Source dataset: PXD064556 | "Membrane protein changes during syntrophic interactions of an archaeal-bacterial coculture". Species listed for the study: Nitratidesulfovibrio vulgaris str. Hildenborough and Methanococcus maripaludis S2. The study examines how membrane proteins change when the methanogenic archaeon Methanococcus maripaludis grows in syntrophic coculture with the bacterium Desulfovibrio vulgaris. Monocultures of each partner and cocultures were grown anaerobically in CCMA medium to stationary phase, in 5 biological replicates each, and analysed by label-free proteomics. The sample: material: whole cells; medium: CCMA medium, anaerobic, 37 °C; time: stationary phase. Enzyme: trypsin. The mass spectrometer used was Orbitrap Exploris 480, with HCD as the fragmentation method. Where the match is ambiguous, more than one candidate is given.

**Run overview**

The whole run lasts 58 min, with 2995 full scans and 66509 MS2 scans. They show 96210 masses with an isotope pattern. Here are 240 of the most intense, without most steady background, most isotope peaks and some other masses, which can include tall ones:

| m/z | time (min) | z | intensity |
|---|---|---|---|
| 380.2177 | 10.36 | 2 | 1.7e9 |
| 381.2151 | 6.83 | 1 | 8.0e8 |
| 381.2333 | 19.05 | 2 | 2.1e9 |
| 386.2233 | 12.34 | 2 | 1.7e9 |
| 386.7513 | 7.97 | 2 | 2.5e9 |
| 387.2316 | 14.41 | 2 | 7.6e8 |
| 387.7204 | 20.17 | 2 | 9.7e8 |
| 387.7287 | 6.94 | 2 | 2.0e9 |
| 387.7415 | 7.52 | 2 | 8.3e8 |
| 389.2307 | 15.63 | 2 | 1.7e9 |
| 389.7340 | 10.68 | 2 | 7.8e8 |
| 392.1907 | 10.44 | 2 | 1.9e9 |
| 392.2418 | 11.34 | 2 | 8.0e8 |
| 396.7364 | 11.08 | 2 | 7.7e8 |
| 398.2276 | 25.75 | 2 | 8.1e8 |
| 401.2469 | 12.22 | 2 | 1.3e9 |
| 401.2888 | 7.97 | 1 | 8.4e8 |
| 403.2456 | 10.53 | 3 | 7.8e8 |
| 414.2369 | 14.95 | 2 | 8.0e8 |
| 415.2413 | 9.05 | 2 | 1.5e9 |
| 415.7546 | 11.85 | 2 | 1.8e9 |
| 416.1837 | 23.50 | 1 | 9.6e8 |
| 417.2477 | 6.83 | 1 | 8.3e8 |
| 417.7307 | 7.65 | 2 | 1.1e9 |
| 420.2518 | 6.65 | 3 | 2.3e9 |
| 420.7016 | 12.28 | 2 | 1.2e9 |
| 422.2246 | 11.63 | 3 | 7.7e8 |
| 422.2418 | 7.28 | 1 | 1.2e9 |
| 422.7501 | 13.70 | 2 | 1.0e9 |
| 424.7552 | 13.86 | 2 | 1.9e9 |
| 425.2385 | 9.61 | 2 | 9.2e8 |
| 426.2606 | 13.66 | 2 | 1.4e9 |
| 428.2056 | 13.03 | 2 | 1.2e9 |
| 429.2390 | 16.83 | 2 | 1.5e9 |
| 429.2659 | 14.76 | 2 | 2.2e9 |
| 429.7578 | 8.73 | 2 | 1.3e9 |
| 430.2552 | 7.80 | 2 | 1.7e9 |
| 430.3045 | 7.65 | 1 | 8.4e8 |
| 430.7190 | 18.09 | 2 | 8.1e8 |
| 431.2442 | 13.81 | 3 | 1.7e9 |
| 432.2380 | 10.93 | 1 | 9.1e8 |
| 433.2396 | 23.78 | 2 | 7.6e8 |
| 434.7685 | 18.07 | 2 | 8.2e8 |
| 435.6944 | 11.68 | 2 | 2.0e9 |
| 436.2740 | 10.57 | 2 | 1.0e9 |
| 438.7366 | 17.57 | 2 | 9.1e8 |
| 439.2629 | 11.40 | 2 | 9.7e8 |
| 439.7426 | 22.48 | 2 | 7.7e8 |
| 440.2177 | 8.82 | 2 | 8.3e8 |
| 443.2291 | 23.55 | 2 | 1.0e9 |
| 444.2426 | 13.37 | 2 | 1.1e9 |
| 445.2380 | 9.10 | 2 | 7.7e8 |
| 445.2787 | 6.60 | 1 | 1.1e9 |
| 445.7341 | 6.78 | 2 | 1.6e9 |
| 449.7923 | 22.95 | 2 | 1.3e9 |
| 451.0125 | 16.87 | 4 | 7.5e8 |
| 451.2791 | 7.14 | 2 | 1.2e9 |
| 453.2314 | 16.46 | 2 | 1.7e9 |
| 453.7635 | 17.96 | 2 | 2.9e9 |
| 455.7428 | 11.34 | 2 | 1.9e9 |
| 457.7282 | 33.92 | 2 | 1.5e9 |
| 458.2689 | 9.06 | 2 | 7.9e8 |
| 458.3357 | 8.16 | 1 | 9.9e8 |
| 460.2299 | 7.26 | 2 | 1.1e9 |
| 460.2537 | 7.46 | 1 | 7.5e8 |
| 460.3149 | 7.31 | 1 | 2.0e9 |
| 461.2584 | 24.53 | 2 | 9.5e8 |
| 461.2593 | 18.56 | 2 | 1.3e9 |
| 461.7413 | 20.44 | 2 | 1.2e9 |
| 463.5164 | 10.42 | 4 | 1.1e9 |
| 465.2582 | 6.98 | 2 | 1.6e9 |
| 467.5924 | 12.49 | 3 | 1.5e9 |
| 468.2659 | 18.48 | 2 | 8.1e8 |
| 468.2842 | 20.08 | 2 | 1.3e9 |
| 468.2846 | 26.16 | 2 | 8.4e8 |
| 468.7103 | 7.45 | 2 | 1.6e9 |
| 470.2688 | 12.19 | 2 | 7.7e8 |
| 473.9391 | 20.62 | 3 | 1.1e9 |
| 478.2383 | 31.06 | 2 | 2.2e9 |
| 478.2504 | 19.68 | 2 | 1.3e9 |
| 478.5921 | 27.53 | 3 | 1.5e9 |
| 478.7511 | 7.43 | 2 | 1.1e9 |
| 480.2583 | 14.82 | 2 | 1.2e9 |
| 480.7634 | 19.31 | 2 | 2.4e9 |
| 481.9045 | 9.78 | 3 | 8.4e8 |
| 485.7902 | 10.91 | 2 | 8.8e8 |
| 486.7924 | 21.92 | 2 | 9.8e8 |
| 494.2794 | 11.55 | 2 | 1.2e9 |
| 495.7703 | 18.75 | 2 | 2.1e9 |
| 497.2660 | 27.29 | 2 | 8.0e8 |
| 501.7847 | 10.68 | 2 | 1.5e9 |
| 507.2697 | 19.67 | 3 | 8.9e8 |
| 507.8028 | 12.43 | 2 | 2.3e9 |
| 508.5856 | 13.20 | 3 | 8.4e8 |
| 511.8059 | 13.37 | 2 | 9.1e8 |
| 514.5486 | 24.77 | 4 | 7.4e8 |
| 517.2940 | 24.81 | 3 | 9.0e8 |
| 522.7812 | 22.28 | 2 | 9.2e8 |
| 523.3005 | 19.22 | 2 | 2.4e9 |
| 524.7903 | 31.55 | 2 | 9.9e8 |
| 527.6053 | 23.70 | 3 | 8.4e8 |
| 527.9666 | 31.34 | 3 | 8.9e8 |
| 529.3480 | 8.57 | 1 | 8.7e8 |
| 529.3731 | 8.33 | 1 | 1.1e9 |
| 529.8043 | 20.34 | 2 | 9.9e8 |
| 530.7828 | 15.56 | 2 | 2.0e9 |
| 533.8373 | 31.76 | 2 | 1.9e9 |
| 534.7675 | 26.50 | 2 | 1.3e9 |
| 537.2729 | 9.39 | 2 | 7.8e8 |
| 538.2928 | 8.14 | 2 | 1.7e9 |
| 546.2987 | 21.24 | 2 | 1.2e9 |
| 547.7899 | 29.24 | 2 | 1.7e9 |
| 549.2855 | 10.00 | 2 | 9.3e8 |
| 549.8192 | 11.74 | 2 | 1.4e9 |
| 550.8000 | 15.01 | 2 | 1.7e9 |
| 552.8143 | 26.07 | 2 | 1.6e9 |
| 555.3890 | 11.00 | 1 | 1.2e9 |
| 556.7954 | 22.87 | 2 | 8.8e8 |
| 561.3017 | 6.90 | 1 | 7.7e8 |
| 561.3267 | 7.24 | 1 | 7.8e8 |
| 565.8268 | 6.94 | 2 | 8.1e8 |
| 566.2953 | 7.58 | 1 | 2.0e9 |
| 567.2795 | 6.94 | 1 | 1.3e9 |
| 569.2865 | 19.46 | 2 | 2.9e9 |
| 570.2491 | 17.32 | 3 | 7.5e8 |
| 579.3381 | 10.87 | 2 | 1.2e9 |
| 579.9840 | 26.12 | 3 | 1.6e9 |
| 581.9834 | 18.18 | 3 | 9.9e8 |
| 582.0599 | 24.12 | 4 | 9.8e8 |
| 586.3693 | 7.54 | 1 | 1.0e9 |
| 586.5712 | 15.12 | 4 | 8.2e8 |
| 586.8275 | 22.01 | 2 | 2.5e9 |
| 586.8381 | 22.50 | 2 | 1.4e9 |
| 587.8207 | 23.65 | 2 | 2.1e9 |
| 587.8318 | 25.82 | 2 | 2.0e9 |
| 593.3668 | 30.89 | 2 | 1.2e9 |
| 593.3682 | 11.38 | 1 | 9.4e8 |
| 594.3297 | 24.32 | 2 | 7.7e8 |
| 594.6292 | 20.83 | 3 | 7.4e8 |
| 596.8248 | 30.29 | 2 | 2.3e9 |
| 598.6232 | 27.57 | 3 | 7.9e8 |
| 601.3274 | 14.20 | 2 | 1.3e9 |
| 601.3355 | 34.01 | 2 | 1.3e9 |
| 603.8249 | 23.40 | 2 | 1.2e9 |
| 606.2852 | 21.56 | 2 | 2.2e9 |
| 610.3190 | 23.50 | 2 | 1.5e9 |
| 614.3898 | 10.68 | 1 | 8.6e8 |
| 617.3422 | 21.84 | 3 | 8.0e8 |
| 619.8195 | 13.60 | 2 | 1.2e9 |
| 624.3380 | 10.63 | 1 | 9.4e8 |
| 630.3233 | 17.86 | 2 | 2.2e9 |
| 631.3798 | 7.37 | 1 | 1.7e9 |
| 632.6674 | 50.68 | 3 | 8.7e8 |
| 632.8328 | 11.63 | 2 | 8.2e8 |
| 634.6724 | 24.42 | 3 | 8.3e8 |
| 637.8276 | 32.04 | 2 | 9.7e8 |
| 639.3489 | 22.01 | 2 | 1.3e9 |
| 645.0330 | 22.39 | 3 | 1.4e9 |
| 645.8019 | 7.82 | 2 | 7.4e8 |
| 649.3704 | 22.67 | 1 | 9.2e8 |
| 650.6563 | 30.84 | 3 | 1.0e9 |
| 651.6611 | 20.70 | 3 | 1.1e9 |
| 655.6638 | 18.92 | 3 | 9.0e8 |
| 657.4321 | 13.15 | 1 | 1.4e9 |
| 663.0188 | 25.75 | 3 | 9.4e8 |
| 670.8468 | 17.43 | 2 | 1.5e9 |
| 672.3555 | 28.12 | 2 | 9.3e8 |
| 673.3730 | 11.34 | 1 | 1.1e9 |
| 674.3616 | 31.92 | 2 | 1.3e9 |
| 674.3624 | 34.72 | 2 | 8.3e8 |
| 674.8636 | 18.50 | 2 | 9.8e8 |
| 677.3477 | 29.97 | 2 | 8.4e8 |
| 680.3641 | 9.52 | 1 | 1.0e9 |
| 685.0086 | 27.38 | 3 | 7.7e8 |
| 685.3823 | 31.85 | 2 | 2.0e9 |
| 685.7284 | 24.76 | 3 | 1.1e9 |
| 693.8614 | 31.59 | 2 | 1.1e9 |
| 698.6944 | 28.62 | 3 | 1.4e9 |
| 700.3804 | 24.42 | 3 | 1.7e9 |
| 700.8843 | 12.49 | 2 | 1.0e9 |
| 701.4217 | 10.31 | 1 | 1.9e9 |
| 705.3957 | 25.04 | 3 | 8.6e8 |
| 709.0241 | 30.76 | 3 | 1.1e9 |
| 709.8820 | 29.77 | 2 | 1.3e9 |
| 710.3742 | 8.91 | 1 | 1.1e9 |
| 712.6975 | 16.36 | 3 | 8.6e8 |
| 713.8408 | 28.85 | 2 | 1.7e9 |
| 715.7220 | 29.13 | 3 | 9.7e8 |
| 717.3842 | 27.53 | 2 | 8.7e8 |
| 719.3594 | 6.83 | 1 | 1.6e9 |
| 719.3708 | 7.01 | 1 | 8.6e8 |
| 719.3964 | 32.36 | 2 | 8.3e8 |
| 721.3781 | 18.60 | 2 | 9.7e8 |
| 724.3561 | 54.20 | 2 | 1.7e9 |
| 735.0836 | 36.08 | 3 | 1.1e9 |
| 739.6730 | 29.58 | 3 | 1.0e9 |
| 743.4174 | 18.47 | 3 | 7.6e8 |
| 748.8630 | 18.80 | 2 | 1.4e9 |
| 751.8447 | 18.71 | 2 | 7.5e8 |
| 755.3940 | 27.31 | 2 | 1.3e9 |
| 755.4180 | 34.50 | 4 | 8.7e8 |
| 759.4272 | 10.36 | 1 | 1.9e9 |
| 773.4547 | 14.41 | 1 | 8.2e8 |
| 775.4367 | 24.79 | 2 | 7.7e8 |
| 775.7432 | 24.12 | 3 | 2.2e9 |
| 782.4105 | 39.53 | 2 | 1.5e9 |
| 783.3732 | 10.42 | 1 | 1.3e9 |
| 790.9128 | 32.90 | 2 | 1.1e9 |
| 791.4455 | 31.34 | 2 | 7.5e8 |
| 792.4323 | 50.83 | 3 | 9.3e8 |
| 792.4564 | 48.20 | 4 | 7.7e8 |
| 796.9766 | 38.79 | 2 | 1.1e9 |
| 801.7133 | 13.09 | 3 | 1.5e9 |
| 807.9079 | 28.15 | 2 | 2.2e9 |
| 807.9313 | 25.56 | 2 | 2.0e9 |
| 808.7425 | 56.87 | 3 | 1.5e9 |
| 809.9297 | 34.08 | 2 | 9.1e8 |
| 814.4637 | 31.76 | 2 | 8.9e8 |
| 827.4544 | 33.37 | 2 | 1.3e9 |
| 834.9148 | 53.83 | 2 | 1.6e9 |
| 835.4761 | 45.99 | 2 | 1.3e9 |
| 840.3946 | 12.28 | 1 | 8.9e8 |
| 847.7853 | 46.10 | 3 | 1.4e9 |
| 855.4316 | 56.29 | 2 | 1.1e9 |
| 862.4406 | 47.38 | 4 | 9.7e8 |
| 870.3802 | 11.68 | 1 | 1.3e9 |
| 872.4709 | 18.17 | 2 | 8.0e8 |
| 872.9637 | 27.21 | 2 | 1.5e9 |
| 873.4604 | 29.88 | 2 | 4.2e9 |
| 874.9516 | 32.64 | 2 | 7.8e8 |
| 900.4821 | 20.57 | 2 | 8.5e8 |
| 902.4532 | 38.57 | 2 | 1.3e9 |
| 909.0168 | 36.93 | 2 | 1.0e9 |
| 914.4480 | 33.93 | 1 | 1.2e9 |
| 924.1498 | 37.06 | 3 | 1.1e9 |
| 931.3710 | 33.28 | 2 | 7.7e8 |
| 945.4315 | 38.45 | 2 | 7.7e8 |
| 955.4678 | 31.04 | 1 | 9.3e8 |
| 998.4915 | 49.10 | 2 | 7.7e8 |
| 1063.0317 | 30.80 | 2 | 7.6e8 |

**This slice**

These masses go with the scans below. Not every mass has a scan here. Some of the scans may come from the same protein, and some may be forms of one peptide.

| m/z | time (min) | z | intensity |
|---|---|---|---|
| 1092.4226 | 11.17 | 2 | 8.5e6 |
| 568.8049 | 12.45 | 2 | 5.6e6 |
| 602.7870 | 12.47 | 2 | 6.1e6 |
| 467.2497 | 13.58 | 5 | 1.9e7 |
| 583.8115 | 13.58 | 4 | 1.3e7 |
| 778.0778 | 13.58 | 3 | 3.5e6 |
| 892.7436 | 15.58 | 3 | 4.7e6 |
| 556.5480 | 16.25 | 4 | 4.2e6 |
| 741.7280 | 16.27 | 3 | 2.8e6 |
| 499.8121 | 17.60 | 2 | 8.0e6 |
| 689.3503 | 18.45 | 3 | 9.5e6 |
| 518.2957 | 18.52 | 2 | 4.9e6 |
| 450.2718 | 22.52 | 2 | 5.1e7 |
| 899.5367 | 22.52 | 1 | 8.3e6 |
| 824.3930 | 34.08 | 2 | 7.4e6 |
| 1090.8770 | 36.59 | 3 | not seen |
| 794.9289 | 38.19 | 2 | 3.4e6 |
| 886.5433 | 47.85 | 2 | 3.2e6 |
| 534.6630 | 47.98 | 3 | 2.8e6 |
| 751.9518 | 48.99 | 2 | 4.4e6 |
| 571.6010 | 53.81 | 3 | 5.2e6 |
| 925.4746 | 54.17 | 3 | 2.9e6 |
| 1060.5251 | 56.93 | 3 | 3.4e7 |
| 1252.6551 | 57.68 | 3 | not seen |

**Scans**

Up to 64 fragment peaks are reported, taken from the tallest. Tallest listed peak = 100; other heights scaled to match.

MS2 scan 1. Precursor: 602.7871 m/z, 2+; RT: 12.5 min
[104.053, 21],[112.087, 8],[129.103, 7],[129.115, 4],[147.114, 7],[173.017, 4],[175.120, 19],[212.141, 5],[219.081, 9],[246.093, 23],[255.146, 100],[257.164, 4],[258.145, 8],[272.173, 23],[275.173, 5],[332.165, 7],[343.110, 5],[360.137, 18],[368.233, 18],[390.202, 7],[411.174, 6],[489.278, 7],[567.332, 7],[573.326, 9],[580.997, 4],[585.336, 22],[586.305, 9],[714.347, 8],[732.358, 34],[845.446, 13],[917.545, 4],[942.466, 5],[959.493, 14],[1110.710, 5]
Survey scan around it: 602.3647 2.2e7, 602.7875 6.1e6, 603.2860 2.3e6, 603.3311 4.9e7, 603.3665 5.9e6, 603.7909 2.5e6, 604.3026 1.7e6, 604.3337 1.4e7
Peptide call: MNNIENVDQK
Estimated confidence: very high, 99%
Protein: Putative transricptional regulator (MMP1100, Q6LY91, Methanococcus maripaludis)
Interpreted peaks:
104.05,imm M
129.10,y1-H2O+
147.11,y1+
246.09,b2+
257.16,y2-H2O+
258.15,y2-NH3+
275.17,y2+
343.11,b3-NH3+
360.14,b3+
390.20,y3+
714.35,y6-H2O+
732.36,y6+
845.45,y7+
942.47,y8-NH3+
959.49,y8+

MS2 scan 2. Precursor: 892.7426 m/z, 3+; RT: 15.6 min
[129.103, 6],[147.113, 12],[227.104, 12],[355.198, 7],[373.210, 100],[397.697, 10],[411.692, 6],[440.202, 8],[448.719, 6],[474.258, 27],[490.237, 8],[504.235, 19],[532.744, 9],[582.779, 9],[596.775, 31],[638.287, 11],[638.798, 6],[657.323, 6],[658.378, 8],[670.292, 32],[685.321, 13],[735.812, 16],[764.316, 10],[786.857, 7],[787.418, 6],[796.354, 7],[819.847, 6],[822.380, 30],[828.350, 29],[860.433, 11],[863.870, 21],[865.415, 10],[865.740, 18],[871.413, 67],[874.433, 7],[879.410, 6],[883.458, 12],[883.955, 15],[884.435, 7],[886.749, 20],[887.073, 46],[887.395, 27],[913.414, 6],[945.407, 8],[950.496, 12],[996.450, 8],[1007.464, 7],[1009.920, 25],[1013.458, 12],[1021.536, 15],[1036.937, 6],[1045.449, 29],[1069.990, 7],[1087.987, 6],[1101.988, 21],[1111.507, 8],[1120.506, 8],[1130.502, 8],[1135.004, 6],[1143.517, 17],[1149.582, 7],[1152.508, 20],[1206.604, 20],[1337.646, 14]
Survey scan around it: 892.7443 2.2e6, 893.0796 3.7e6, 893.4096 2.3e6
Peptide call: not identified

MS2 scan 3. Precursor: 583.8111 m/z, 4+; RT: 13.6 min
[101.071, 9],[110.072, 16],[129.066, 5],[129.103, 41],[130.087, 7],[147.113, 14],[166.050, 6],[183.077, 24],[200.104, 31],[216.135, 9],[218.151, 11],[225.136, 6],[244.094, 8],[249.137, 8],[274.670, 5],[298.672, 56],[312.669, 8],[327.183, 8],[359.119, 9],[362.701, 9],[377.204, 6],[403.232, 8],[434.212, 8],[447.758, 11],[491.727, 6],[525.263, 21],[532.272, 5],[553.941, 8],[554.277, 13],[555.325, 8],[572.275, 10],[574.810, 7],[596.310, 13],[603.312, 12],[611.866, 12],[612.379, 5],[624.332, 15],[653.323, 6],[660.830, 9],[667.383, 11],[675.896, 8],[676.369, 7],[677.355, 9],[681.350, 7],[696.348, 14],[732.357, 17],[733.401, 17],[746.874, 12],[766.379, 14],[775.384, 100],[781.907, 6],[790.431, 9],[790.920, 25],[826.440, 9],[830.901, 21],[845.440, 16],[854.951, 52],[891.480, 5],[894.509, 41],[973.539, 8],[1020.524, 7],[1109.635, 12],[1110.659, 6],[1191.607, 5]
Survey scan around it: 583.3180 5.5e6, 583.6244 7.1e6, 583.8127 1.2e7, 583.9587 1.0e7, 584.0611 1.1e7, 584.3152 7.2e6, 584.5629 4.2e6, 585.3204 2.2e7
Peptide call: HKGMAVGADDQISKPEVTHLAK
Estimated confidence: very high, 99%
Protein: Chemotaxis protein CheV (cheV-1, Q72G07, Nitratidesulfovibrio vulgaris)
Interpreted peaks:
101.07,imm Q
110.07,imm H
129.10,y1-H2O+
130.09,y1-NH3+
147.11,y1+
218.15,y2+
244.09,internal-GAD
249.14,b2-NH3+
312.67,b6++
359.12,internal-DDQ
434.21,b9++
447.76,y8++
491.73,b10++
525.26,b5+
555.33,y10++
611.87,y11++
624.33,b6+
667.38,y12-NH3++
675.90,y12++
681.35,b7+
733.40,y13++
790.92,y14++
826.44,y15++
854.95,y16++
894.51,y8+
1109.64,y10+
Probable co-eluting peptide: AQGTAESMKIEAEGQAK (3+), giving b2+ 200.10, y4+ 403.23, y5+ 532.27, y6+ 603.31, y7+ 732.36, y8+ 845.44, y9+ 973.54, y11+ 1191.61

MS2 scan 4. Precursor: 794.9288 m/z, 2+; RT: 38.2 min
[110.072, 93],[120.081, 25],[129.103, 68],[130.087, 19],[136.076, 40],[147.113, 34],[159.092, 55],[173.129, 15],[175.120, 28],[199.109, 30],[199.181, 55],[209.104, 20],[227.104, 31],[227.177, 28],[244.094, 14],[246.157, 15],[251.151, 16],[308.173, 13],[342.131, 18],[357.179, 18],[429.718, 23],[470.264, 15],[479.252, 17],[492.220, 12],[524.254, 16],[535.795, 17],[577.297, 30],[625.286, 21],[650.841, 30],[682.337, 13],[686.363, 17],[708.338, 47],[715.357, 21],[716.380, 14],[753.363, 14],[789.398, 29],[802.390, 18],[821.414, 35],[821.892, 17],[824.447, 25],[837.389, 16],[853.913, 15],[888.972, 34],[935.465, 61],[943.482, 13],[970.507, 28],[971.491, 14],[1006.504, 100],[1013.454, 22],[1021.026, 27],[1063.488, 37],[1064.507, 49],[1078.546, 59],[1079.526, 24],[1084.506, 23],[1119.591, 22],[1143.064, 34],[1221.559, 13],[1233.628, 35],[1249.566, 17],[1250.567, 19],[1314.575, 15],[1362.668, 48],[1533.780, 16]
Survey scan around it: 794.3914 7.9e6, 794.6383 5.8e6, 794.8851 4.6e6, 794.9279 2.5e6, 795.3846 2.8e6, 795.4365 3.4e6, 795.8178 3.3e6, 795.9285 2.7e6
Peptide call: LIENLANLMSSEVR
Estimated confidence: very high, 99%
Protein: Putative transricptional regulator (MMP1100, Q6LY91, Methanococcus maripaludis)
Interpreted peaks:
175.12,y1+
199.18,a2+
227.18,b2+
357.18,internal-IEN
470.26,b4+
577.30,y5+
708.34,y6+
821.41,y7+
935.47,y8+
1006.50,y9+
1119.59,y10+
1233.63,y11+
1362.67,y12+
Probable co-eluting peptide: YDGRPFTPEWIVAHLTAGDSGTSHMQTAK (4+), giving y1+ 147.11, b4+ 492.22, y6+ 715.36, y7+ 802.39, b7+ 837.39, b9+ 1063.49, b10+ 1249.57

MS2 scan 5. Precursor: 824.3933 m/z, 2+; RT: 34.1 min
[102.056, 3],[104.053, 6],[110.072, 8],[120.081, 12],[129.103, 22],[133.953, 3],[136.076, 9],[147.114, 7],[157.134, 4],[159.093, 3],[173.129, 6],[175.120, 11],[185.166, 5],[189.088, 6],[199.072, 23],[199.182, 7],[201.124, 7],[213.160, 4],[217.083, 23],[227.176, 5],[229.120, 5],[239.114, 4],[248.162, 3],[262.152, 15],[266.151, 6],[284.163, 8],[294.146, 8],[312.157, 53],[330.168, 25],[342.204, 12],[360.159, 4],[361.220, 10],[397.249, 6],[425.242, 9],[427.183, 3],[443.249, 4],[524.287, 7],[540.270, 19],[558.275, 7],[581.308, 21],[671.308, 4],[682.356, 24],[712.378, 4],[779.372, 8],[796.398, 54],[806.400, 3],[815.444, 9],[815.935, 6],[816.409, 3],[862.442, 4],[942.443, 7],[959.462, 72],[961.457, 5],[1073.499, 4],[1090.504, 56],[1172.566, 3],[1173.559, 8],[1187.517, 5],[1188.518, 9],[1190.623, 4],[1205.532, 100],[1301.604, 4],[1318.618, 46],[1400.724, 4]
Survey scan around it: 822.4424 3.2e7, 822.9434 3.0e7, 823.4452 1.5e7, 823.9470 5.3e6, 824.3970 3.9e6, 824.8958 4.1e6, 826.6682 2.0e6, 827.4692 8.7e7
Peptide call: ESILDMYNTGYVSR
Estimated confidence: very high, 99%
Protein: Putative transricptional regulator (MMP1100, Q6LY91, Methanococcus maripaludis)
Interpreted peaks:
102.06,a1+
104.05,imm M
136.08,imm Y
173.13,internal-SI-CO
175.12,y1+
189.09,a2+
199.07,b2-H2O+
199.18,internal-IL-CO
201.12,internal-SI
217.08,b2+
227.18,internal-IL
229.12,internal-LD
262.15,y2+
312.16,b3-H2O+
330.17,b3+
342.20,internal-ILD
360.16,internal-LDM
361.22,y3+
425.24,b4-H2O+
443.25,b4+
524.29,y4+
540.27,b5-H2O+
558.28,b5+
581.31,y5+
671.31,b6-H2O+
682.36,y6+
779.37,y7-NH3+
796.40,y7+
942.44,y8-NH3+
959.46,y8+
1090.50,y9+
1187.52,y10-H2O+
1205.53,y10+
1318.62,y11+

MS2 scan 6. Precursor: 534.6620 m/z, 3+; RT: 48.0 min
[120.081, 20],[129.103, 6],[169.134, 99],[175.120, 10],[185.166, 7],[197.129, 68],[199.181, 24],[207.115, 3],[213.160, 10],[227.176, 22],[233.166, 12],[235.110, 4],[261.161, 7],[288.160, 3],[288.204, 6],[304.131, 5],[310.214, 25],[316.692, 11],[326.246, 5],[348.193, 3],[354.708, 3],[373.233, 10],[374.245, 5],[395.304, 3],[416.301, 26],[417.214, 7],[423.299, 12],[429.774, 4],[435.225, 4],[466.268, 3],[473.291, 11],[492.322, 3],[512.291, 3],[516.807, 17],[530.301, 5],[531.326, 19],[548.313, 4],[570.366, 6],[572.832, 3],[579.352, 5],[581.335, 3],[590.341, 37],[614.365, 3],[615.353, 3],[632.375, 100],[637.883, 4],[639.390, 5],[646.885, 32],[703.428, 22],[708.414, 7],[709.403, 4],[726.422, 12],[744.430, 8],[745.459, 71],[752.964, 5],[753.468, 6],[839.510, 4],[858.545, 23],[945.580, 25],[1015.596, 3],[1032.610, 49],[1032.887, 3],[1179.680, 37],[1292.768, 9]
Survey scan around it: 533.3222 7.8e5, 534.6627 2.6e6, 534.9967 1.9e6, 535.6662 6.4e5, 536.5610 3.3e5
Peptide call: PVILFSSLITDKLR
Estimated confidence: very high, 99%
Protein: Chemotaxis protein CheV (cheV-1, Q72G07, Nitratidesulfovibrio vulgaris)
Interpreted peaks:
120.08,imm F
169.13,a2+
175.12,y1+
185.17,internal-VI-CO
197.13,b2+
199.18,internal-IL-CO
207.12,internal-FS-CO
213.16,internal-VI
227.18,internal-IL
233.17,internal-LF-CO
235.11,internal-FS
261.16,internal-LF
288.20,y2+
310.21,b3+
316.69,y5++
326.25,internal-VIL
348.19,internal-LFS
373.23,y6++
374.25,internal-ILF
395.30,a4+
416.30,y3+
423.30,b4+
429.77,y7++
435.23,internal-LFSS
473.29,y8++
516.81,y9++
531.33,y4+
570.37,b5+
581.34,y10-H2O++
590.34,y10++
614.37,y5-H2O+
615.35,y5-NH3+
632.38,y5+
637.88,y11-H2O++
639.39,b6-H2O+
646.89,y11++
703.43,y12++
726.42,b7-H2O+
744.43,b7+
745.46,y6+
752.96,y13++
753.47,y13++ iso1
839.51,b8-H2O+
858.55,y7+
945.58,y8+
1032.61,y9+
1179.68,y10+
1292.77,y11+

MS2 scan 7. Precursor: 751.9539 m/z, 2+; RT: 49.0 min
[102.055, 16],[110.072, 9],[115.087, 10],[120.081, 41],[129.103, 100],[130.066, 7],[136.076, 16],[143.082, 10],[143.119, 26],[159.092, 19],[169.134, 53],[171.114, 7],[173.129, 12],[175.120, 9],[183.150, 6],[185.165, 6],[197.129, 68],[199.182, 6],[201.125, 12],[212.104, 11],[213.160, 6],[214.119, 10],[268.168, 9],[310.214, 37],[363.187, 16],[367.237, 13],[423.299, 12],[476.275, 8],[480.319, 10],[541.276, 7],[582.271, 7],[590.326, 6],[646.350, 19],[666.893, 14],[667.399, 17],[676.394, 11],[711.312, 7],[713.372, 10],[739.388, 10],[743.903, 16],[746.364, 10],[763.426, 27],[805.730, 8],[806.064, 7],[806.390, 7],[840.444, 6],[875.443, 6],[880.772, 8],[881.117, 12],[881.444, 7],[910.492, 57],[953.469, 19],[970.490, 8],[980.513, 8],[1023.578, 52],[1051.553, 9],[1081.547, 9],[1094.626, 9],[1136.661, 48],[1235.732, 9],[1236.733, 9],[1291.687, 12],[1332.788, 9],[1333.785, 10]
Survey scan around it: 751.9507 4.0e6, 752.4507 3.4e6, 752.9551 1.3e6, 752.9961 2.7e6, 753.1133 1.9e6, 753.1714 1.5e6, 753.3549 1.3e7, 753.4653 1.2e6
Peptide call: GIPVILFSSLITDK
Estimated confidence: very high, 99%
Protein: Chemotaxis protein CheV (cheV-1, Q72G07, Nitratidesulfovibrio vulgaris)
Interpreted peaks:
120.08,imm F
129.10,y1-H2O+
143.12,a2+
171.11,b2+
268.17,b3+
310.21,internal-IPV
363.19,y3+
367.24,b4+
423.30,internal-IPVI
476.28,y4+
480.32,b5+
666.89,y12++
667.40,y12++ iso1
676.39,y6+
763.43,y7+
910.49,y8+
1023.58,y9+
1136.66,y10+
1235.73,y11+
1236.73,y11+ iso1
1332.79,y12+
1333.79,y12+ iso1

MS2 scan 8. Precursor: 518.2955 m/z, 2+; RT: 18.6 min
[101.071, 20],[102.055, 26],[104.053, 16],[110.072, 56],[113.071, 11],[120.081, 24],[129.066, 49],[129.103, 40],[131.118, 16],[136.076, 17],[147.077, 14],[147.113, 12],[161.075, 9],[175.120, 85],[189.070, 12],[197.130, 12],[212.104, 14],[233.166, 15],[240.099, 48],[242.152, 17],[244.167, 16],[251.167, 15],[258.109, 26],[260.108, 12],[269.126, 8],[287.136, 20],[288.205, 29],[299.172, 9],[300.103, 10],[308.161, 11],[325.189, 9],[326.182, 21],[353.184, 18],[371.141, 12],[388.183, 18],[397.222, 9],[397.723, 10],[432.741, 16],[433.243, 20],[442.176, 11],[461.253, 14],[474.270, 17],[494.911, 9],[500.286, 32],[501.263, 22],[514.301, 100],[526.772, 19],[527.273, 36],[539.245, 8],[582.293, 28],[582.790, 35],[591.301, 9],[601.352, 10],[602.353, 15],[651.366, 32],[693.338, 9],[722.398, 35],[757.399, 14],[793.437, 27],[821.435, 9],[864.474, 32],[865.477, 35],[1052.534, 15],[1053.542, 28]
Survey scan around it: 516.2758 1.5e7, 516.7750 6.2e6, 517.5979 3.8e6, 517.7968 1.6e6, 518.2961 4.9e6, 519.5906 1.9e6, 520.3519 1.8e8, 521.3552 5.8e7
Peptide call: no reliable match
Several fragments fit a peptide of similar m/z: EQLQGMAAAHPELR (3+), giving y1+ 175.12, b2+ 258.11, y2+ 288.21, y4+ 514.30, y6+ 722.40, y7+ 793.44, y8+ 864.47, y10+ 1052.53

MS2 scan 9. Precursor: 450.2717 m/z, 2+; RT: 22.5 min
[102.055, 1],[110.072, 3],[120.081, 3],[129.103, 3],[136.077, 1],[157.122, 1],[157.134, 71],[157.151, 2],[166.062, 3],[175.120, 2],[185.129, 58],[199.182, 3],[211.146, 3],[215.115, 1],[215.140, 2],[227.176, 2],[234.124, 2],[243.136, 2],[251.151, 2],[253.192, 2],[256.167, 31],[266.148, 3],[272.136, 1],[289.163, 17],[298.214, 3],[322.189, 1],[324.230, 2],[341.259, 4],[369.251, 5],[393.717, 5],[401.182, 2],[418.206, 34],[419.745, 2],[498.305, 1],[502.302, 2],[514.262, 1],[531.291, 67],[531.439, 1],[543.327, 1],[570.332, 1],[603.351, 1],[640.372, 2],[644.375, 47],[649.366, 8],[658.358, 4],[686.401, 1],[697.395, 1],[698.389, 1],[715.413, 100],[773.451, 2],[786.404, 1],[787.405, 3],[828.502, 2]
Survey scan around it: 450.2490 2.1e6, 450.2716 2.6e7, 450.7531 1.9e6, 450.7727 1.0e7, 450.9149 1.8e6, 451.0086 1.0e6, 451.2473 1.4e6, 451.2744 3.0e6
Peptide call: ALALIEGRG
Estimated confidence: very high, 99%
Protein: Chemotaxis protein CheV (cheV-1, Q72G07, Nitratidesulfovibrio vulgaris)
Interpreted peaks:
102.06,imm E
157.13,a2+
185.13,b2+
199.18,internal-LI-CO
215.12,y2-NH3+
215.14,internal-IE-CO
227.18,internal-LI
243.14,internal-IE
256.17,b3+
266.15,y5++
272.14,y3-NH3+
289.16,y3+
298.21,internal-LAL
341.26,a4+
369.25,b4+
401.18,y4-NH3+
418.21,y4+
514.26,y5-NH3+
531.29,y5+
644.38,y6+
697.40,y7-H2O+
698.39,y7-NH3+
715.41,y7+
828.50,y8+

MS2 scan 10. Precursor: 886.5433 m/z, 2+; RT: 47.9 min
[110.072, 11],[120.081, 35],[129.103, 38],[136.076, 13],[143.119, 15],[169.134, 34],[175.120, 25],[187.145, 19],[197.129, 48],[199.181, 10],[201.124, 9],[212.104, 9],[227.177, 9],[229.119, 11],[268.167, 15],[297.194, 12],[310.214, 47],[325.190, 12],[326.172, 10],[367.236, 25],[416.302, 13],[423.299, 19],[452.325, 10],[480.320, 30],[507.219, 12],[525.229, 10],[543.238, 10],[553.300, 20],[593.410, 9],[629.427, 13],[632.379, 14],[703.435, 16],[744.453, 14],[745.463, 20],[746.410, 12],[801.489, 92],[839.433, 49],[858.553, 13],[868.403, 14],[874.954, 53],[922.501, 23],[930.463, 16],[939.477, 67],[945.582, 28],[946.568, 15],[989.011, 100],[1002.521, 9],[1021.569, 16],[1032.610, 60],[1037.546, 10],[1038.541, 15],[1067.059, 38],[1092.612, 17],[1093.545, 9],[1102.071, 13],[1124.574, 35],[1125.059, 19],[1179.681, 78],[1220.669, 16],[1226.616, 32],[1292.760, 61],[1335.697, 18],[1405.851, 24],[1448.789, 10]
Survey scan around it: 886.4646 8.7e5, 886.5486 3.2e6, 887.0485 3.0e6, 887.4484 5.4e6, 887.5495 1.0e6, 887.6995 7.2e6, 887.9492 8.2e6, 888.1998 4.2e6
Against scan 6, the neutral mass is about 170.11 Da heavier. Shared peaks include scan 6's y5+, y6+, y7+, y8+, y9+, y10+, y11+ and y12++. Shifted by that mass: that scan's b2+ to 367.24 (b4+ here), b3+ to 480.32 (b5+ here), b4+ to 593.41 (b6+ here).
Peptide call: GIPVILFSSLITDKLR
Estimated confidence: very high, 99%
Protein: Chemotaxis protein CheV (cheV-1, Q72G07, Nitratidesulfovibrio vulgaris)
Interpreted peaks:
120.08,imm F
143.12,a2+
175.12,y1+
268.17,b3+
310.21,internal-IPV
367.24,b4+
416.30,y3+
423.30,internal-IPVI
452.33,a5+
480.32,b5+
593.41,b6+
632.38,y5+
703.44,y12++
744.45,y13-NH3++
745.46,y6+
801.49,y14++
858.55,y7+
945.58,y8+
1032.61,y9+
1179.68,y10+
1292.76,y11+
1405.85,y12+

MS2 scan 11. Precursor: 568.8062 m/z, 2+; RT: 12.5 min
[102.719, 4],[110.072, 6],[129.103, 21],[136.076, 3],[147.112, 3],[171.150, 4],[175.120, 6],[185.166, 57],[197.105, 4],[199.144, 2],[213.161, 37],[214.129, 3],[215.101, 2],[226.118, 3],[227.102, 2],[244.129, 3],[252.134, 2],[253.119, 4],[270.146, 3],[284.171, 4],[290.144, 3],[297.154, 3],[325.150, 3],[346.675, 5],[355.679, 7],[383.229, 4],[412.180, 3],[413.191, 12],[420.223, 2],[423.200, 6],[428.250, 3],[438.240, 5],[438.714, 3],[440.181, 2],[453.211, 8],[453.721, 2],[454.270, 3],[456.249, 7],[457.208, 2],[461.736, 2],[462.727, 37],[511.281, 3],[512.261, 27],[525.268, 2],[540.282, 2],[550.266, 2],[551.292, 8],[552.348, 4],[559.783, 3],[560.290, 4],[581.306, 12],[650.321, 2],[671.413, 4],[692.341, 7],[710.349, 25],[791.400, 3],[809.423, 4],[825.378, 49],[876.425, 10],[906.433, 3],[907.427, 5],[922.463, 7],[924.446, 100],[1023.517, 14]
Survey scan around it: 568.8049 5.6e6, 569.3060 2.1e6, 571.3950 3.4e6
Peptide call: IVVDEKYRD
Estimated confidence: very high, 99%
Protein: Putative transricptional regulator (MMP1100, Q6LY91, Methanococcus maripaludis)
Interpreted peaks:
136.08,imm Y
171.15,internal-VV-CO
185.17,a2+
199.14,internal-VV
213.16,b2+
215.10,internal-VD
290.14,y2+
346.68,y5-H2O++
355.68,y5++
413.19,y6++
453.21,y3+
453.72,y7-H2O++
462.73,y7++
512.26,y8++
560.29,parent-NH3++
581.31,y4+
692.34,y5-H2O+
710.35,y5+
825.38,y6+
906.43,y7-H2O+
907.43,y7-NH3+
924.45,y7+
1023.52,y8+

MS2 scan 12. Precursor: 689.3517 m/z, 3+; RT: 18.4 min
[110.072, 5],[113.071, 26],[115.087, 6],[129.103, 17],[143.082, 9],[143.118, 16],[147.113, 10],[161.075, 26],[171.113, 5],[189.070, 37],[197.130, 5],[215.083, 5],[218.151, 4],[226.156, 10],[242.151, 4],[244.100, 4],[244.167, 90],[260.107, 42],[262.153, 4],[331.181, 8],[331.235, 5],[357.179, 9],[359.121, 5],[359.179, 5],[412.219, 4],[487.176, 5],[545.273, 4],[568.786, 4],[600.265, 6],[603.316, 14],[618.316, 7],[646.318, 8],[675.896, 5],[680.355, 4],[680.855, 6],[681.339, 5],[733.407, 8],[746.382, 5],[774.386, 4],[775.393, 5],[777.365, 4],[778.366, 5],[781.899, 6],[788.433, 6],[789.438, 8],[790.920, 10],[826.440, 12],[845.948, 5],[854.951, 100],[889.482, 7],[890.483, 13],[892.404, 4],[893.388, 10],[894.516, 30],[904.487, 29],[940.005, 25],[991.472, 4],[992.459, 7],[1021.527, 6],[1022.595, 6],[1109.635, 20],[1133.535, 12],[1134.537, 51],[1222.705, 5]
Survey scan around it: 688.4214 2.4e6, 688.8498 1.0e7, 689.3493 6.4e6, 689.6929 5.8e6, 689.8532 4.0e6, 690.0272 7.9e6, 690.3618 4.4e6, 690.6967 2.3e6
Peptide call: unidentified

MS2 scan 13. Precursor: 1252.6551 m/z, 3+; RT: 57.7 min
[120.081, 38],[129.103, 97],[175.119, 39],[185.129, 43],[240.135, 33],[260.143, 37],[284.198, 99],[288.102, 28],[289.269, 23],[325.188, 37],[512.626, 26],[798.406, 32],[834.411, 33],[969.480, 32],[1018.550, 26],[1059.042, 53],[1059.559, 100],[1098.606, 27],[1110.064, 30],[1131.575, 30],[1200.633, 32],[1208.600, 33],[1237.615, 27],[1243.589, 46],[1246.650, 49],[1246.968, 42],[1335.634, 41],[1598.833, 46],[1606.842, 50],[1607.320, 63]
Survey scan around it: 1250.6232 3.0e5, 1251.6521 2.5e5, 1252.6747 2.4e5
Peptide call: unassigned

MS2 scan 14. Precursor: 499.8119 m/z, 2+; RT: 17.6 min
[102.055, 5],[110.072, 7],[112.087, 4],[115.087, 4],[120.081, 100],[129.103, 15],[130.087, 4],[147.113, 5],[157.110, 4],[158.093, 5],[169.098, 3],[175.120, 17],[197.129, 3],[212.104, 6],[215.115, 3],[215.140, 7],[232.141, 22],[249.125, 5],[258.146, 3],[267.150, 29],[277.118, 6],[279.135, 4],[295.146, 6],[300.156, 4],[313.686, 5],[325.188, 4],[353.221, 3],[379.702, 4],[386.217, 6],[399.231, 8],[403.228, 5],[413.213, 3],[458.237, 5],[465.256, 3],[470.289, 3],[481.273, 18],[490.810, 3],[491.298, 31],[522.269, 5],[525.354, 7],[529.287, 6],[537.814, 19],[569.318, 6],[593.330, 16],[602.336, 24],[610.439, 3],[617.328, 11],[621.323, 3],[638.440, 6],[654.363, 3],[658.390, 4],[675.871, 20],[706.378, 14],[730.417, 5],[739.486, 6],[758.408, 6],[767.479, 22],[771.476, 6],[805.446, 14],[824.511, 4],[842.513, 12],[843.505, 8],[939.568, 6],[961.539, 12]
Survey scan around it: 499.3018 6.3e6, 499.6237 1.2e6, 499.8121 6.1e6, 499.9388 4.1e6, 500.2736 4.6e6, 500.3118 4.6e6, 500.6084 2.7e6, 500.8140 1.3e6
Peptide call: RALALIEGR
Estimated confidence: very high, 99%
Protein: Chemotaxis protein CheV (cheV-1, Q72G07, Nitratidesulfovibrio vulgaris)
Interpreted peaks:
102.06,imm E
112.09,imm R-NH3
157.11,y1-H2O+
158.09,y1-NH3+
175.12,y1+
215.12,y2-NH3+
232.14,y2+
300.16,internal-IEG
490.81,parent-H2O++
491.30,parent-NH3++
525.35,b5+
610.44,a6+
638.44,b6+
658.39,y6+
739.49,a7+
767.48,b7+
771.48,y7+
842.51,y8+
Probable co-eluting peptide: FFELGVVHRHEK (3+), giving y1+ 147.11, b2+ 295.15, y3+ 413.21, y4+ 569.32, y5+ 706.38, y6+ 805.45, y8+ 961.54

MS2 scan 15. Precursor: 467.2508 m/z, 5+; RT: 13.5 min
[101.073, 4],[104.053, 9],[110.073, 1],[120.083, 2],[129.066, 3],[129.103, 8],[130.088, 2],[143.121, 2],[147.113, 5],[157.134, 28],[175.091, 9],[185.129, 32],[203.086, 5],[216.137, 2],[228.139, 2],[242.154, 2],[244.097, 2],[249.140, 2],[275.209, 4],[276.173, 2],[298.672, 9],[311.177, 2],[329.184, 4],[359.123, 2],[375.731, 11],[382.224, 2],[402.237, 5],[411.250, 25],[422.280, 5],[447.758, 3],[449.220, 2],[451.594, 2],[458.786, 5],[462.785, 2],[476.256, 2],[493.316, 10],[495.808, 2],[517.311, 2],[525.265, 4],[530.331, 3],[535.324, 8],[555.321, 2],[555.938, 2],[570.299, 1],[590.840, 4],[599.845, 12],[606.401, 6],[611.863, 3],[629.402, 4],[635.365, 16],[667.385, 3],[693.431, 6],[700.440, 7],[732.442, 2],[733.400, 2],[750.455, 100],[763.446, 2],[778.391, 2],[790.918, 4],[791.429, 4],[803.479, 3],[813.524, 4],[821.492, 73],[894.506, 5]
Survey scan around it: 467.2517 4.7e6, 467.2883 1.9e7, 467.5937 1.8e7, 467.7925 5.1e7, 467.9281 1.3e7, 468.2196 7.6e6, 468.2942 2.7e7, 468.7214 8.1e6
The same neutral mass as scan 3, in a different charge state and at about the same time. Shared peaks include that scan's b5+, y1+, y8+, y8++, y10++, y11++, y13++ and y14++.
Peptide call: HKGMAVGADDQISKPEVTHLAK
Estimated confidence: high, 90%
Protein: Chemotaxis protein CheV (cheV-1, Q72G07, Nitratidesulfovibrio vulgaris)
Interpreted peaks:
104.05,imm M
110.07,imm H
129.10,y1-H2O+
130.09,y1-NH3+
147.11,y1+
276.17,y5-H2O++
447.76,y8++
525.27,b5+
555.32,y10++
570.30,y16+++
611.86,y11++
667.39,y12-NH3++
733.40,y13++
790.92,y14++
894.51,y8+
Probable co-eluting peptide: MAEGAQLAVKPSAK (3+), giving b2+ 203.09, y4+ 402.24, y5+ 530.33, y6+ 629.40, y7+ 700.44, y8+ 813.52

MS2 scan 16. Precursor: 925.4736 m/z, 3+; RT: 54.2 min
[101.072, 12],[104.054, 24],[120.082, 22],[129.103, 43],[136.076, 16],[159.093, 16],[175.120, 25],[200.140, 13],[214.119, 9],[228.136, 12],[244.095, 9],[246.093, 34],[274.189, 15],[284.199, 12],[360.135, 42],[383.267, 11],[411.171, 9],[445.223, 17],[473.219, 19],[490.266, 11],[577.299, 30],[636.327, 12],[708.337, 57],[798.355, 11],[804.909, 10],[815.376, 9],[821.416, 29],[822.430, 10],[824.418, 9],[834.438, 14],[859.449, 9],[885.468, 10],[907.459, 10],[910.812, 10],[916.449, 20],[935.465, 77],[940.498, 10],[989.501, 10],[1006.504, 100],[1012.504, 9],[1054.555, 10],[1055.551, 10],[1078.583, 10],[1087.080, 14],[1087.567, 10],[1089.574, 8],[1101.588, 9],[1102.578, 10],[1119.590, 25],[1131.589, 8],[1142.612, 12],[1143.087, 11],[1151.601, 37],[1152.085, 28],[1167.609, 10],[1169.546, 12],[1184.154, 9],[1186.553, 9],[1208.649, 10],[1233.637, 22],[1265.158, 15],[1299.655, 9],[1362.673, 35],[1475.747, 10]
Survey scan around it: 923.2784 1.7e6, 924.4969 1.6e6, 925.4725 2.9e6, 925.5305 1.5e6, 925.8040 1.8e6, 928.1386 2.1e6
Against scan 4, the neutral mass is about 1185.56 Da heavier. The peaks in common include that scan's y5+, y6+, y7+, y8+, y9+, y10+, y11+ and y12+.
Peptide call: MNNIENVDQKLIENLANLMSSEVR
Estimated confidence: very high, 99%
Protein: Putative transricptional regulator (MMP1100, Q6LY91, Methanococcus maripaludis)
Interpreted peaks:
101.07,imm Q
104.05,imm M
175.12,y1+
200.14,internal-NI-CO
214.12,internal-NV
228.14,internal-NI
244.10,internal-EN
246.09,b2+
274.19,y2+
360.14,b3+
445.22,a4+
473.22,b4+
490.27,y4+
577.30,y5+
708.34,y6+
798.36,b7-NH3+
815.38,b7+
821.42,y7+
935.47,y8+
1006.50,y9+
1087.08,y19++
1101.59,y10-H2O+
1102.58,y10-NH3+
1119.59,y10+
1143.09,b20++
1151.60,y20++
1169.55,b10-NH3+
1186.55,b10+
1233.64,y11+
1265.16,y22++
1299.66,b11+
1362.67,y12+
1475.75,y13+

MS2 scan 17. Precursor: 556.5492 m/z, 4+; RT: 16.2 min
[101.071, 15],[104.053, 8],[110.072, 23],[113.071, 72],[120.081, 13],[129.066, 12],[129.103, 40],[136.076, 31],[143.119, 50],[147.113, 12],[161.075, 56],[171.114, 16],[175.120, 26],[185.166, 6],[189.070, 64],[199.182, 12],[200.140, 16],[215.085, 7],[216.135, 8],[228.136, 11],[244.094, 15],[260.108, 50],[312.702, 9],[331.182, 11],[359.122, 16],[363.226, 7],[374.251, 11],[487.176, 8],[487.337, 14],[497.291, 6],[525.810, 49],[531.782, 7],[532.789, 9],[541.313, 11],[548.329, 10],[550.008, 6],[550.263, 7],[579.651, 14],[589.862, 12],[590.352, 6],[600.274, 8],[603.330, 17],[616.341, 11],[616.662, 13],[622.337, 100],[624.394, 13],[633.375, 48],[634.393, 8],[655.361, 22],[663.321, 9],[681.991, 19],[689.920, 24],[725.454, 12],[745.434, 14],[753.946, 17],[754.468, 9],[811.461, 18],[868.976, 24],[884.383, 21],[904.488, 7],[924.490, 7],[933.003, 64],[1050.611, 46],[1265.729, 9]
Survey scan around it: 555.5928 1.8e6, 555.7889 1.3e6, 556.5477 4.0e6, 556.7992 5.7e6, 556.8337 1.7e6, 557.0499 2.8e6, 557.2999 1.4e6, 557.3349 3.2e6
Peptide call: GMAVGADDQISKPEVTHLAKR
Estimated confidence: very high, 99%
Protein: Chemotaxis protein CheV (cheV-1, Q72G07, Nitratidesulfovibrio vulgaris)
Interpreted peaks:
101.07,imm Q
104.05,imm M
110.07,imm H
129.07,internal-GA
143.12,internal-AV-CO
161.08,a2+
171.11,internal-AV
175.12,y1+
189.07,b2+
200.14,internal-AK
216.14,internal-SK
228.14,internal-AVG
244.09,internal-DQ
260.11,b3+
312.70,y5++
359.12,internal-DDQ
363.23,y6++
374.25,y3+
487.34,y4+
525.81,y9++
541.31,y14+++
579.65,y15+++
589.86,y10++
603.33,y16+++
622.34,y17+++
624.39,y5+
633.38,y11++
655.36,y18+++
689.92,y12++
725.45,y6+
745.43,y13-NH3++
753.95,y13++
811.46,y14++
868.98,y15++
904.49,y16++
924.49,y17-NH3++
933.00,y17++
1050.61,y9+
1265.73,y11+

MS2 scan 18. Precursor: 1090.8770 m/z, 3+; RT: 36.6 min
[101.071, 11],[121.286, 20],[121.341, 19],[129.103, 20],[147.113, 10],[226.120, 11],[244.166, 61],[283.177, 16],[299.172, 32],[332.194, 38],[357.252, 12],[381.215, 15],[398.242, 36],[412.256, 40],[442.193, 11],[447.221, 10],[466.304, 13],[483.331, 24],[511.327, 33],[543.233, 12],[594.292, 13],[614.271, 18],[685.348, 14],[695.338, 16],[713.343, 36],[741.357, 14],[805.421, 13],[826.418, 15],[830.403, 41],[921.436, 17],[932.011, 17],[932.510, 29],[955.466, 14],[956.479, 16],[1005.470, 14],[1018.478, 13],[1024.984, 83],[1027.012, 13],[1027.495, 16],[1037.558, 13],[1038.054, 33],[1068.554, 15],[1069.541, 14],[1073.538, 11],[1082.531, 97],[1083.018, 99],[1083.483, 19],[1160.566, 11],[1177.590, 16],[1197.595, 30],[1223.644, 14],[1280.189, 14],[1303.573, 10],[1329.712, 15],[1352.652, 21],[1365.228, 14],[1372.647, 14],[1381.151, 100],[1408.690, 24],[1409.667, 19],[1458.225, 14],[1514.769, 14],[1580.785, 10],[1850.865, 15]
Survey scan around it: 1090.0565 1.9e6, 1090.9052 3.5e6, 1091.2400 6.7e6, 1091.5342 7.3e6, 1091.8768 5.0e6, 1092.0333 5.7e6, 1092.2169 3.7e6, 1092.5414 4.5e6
Peptide call: none found
Several fragments fit a peptide of similar m/z: GQYGHAVIEIEPNPGKGYEFVNSITGGVIPK (3+), giving y1+ 147.11, y2+ 244.17, y3+ 357.25, b5+ 543.23, b6+ 614.27, b8+ 826.42, b9+ 955.47, b10+ 1068.55, b11+ 1197.60, b13+ 1408.69

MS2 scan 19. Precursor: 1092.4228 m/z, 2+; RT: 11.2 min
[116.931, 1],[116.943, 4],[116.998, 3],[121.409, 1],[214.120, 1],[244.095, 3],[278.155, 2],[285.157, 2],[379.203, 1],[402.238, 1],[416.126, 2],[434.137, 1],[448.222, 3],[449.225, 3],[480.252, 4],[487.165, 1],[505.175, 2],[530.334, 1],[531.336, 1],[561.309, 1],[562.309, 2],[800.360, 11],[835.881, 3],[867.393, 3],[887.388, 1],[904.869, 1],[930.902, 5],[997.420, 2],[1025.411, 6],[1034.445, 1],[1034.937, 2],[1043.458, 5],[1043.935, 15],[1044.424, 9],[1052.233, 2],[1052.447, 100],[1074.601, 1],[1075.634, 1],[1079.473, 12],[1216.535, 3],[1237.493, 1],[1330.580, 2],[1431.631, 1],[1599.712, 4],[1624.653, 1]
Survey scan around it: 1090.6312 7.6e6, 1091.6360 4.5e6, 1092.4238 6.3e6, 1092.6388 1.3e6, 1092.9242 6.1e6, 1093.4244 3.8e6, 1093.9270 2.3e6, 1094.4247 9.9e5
Peptide call: unidentified

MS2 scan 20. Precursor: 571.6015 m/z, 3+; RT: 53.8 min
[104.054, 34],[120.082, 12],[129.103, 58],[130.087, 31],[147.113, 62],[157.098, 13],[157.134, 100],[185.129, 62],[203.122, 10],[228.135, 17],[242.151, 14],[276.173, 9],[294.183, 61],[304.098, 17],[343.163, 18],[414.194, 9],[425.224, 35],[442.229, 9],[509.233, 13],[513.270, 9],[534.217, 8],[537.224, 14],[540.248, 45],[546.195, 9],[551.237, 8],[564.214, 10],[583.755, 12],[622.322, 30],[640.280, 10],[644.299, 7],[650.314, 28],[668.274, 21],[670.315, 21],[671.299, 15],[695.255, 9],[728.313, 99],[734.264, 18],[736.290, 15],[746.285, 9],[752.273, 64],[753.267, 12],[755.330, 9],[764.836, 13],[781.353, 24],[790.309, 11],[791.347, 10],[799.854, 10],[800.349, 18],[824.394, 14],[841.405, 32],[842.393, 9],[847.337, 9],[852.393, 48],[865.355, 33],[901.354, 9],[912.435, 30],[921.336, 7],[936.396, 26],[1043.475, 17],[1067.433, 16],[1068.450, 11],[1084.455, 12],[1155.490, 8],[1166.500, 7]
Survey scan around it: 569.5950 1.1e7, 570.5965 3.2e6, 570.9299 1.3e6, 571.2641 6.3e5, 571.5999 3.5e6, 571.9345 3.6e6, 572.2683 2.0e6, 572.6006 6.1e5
Peptide call: not identified

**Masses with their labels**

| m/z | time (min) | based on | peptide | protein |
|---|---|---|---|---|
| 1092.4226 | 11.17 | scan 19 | not assigned | - |
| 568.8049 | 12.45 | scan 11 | IVVDEKYRD | Putative transricptional regulator (Q6LY91) |
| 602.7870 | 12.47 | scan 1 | MNNIENVDQK | Putative transricptional regulator (Q6LY91) |
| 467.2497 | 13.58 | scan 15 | HKGMAVGADDQISKPEVTHLAK | cheV-1 |
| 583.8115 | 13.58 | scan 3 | HKGMAVGADDQISKPEVTHLAK | cheV-1 |
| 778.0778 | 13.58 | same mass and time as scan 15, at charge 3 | HKGMAVGADDQISKPEVTHLAK | cheV-1 |
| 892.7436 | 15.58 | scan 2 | not assigned | - |
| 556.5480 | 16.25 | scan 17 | GMAVGADDQISKPEVTHLAKR | cheV-1 |
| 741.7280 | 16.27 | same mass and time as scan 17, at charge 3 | GMAVGADDQISKPEVTHLAKR | cheV-1 |
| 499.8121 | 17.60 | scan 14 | RALALIEGR | cheV-1 |
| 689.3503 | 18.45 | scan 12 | not assigned | - |
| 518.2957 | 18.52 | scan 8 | not assigned | - |
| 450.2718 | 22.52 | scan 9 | ALALIEGRG | cheV-1 |
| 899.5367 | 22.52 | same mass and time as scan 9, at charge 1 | ALALIEGRG | cheV-1 |
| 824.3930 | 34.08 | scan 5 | ESILDMYNTGYVSR | Putative transricptional regulator (Q6LY91) |
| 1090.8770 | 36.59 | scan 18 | not assigned | - |
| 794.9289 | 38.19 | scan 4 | LIENLANLMSSEVR | Putative transricptional regulator (Q6LY91) |
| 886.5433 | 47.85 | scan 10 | GIPVILFSSLITDKLR | cheV-1 |
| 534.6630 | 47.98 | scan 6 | PVILFSSLITDKLR | cheV-1 |
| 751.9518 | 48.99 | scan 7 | GIPVILFSSLITDK | cheV-1 |
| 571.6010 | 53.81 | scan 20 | not assigned | - |
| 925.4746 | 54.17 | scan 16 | MNNIENVDQKLIENLANLMSSEVR | Putative transricptional regulator (Q6LY91) |
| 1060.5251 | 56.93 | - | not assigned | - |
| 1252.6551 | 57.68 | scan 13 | not assigned | - |

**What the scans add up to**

- Scans 1, 4, 5, 11 and 16: 5 peptides of Putative transricptional regulator (MMP1100, Q6LY91, Methanococcus maripaludis). These scans cover residues 1-24, 55-68 and 127-135 of its 135 residues.
- Scans 3, 6, 7, 9, 10, 14, 15 and 17: 7 peptides of Chemotaxis protein CheV (cheV-1, Q72G07, Nitratidesulfovibrio vulgaris). These scans cover residues 270-317 of its 317 residues.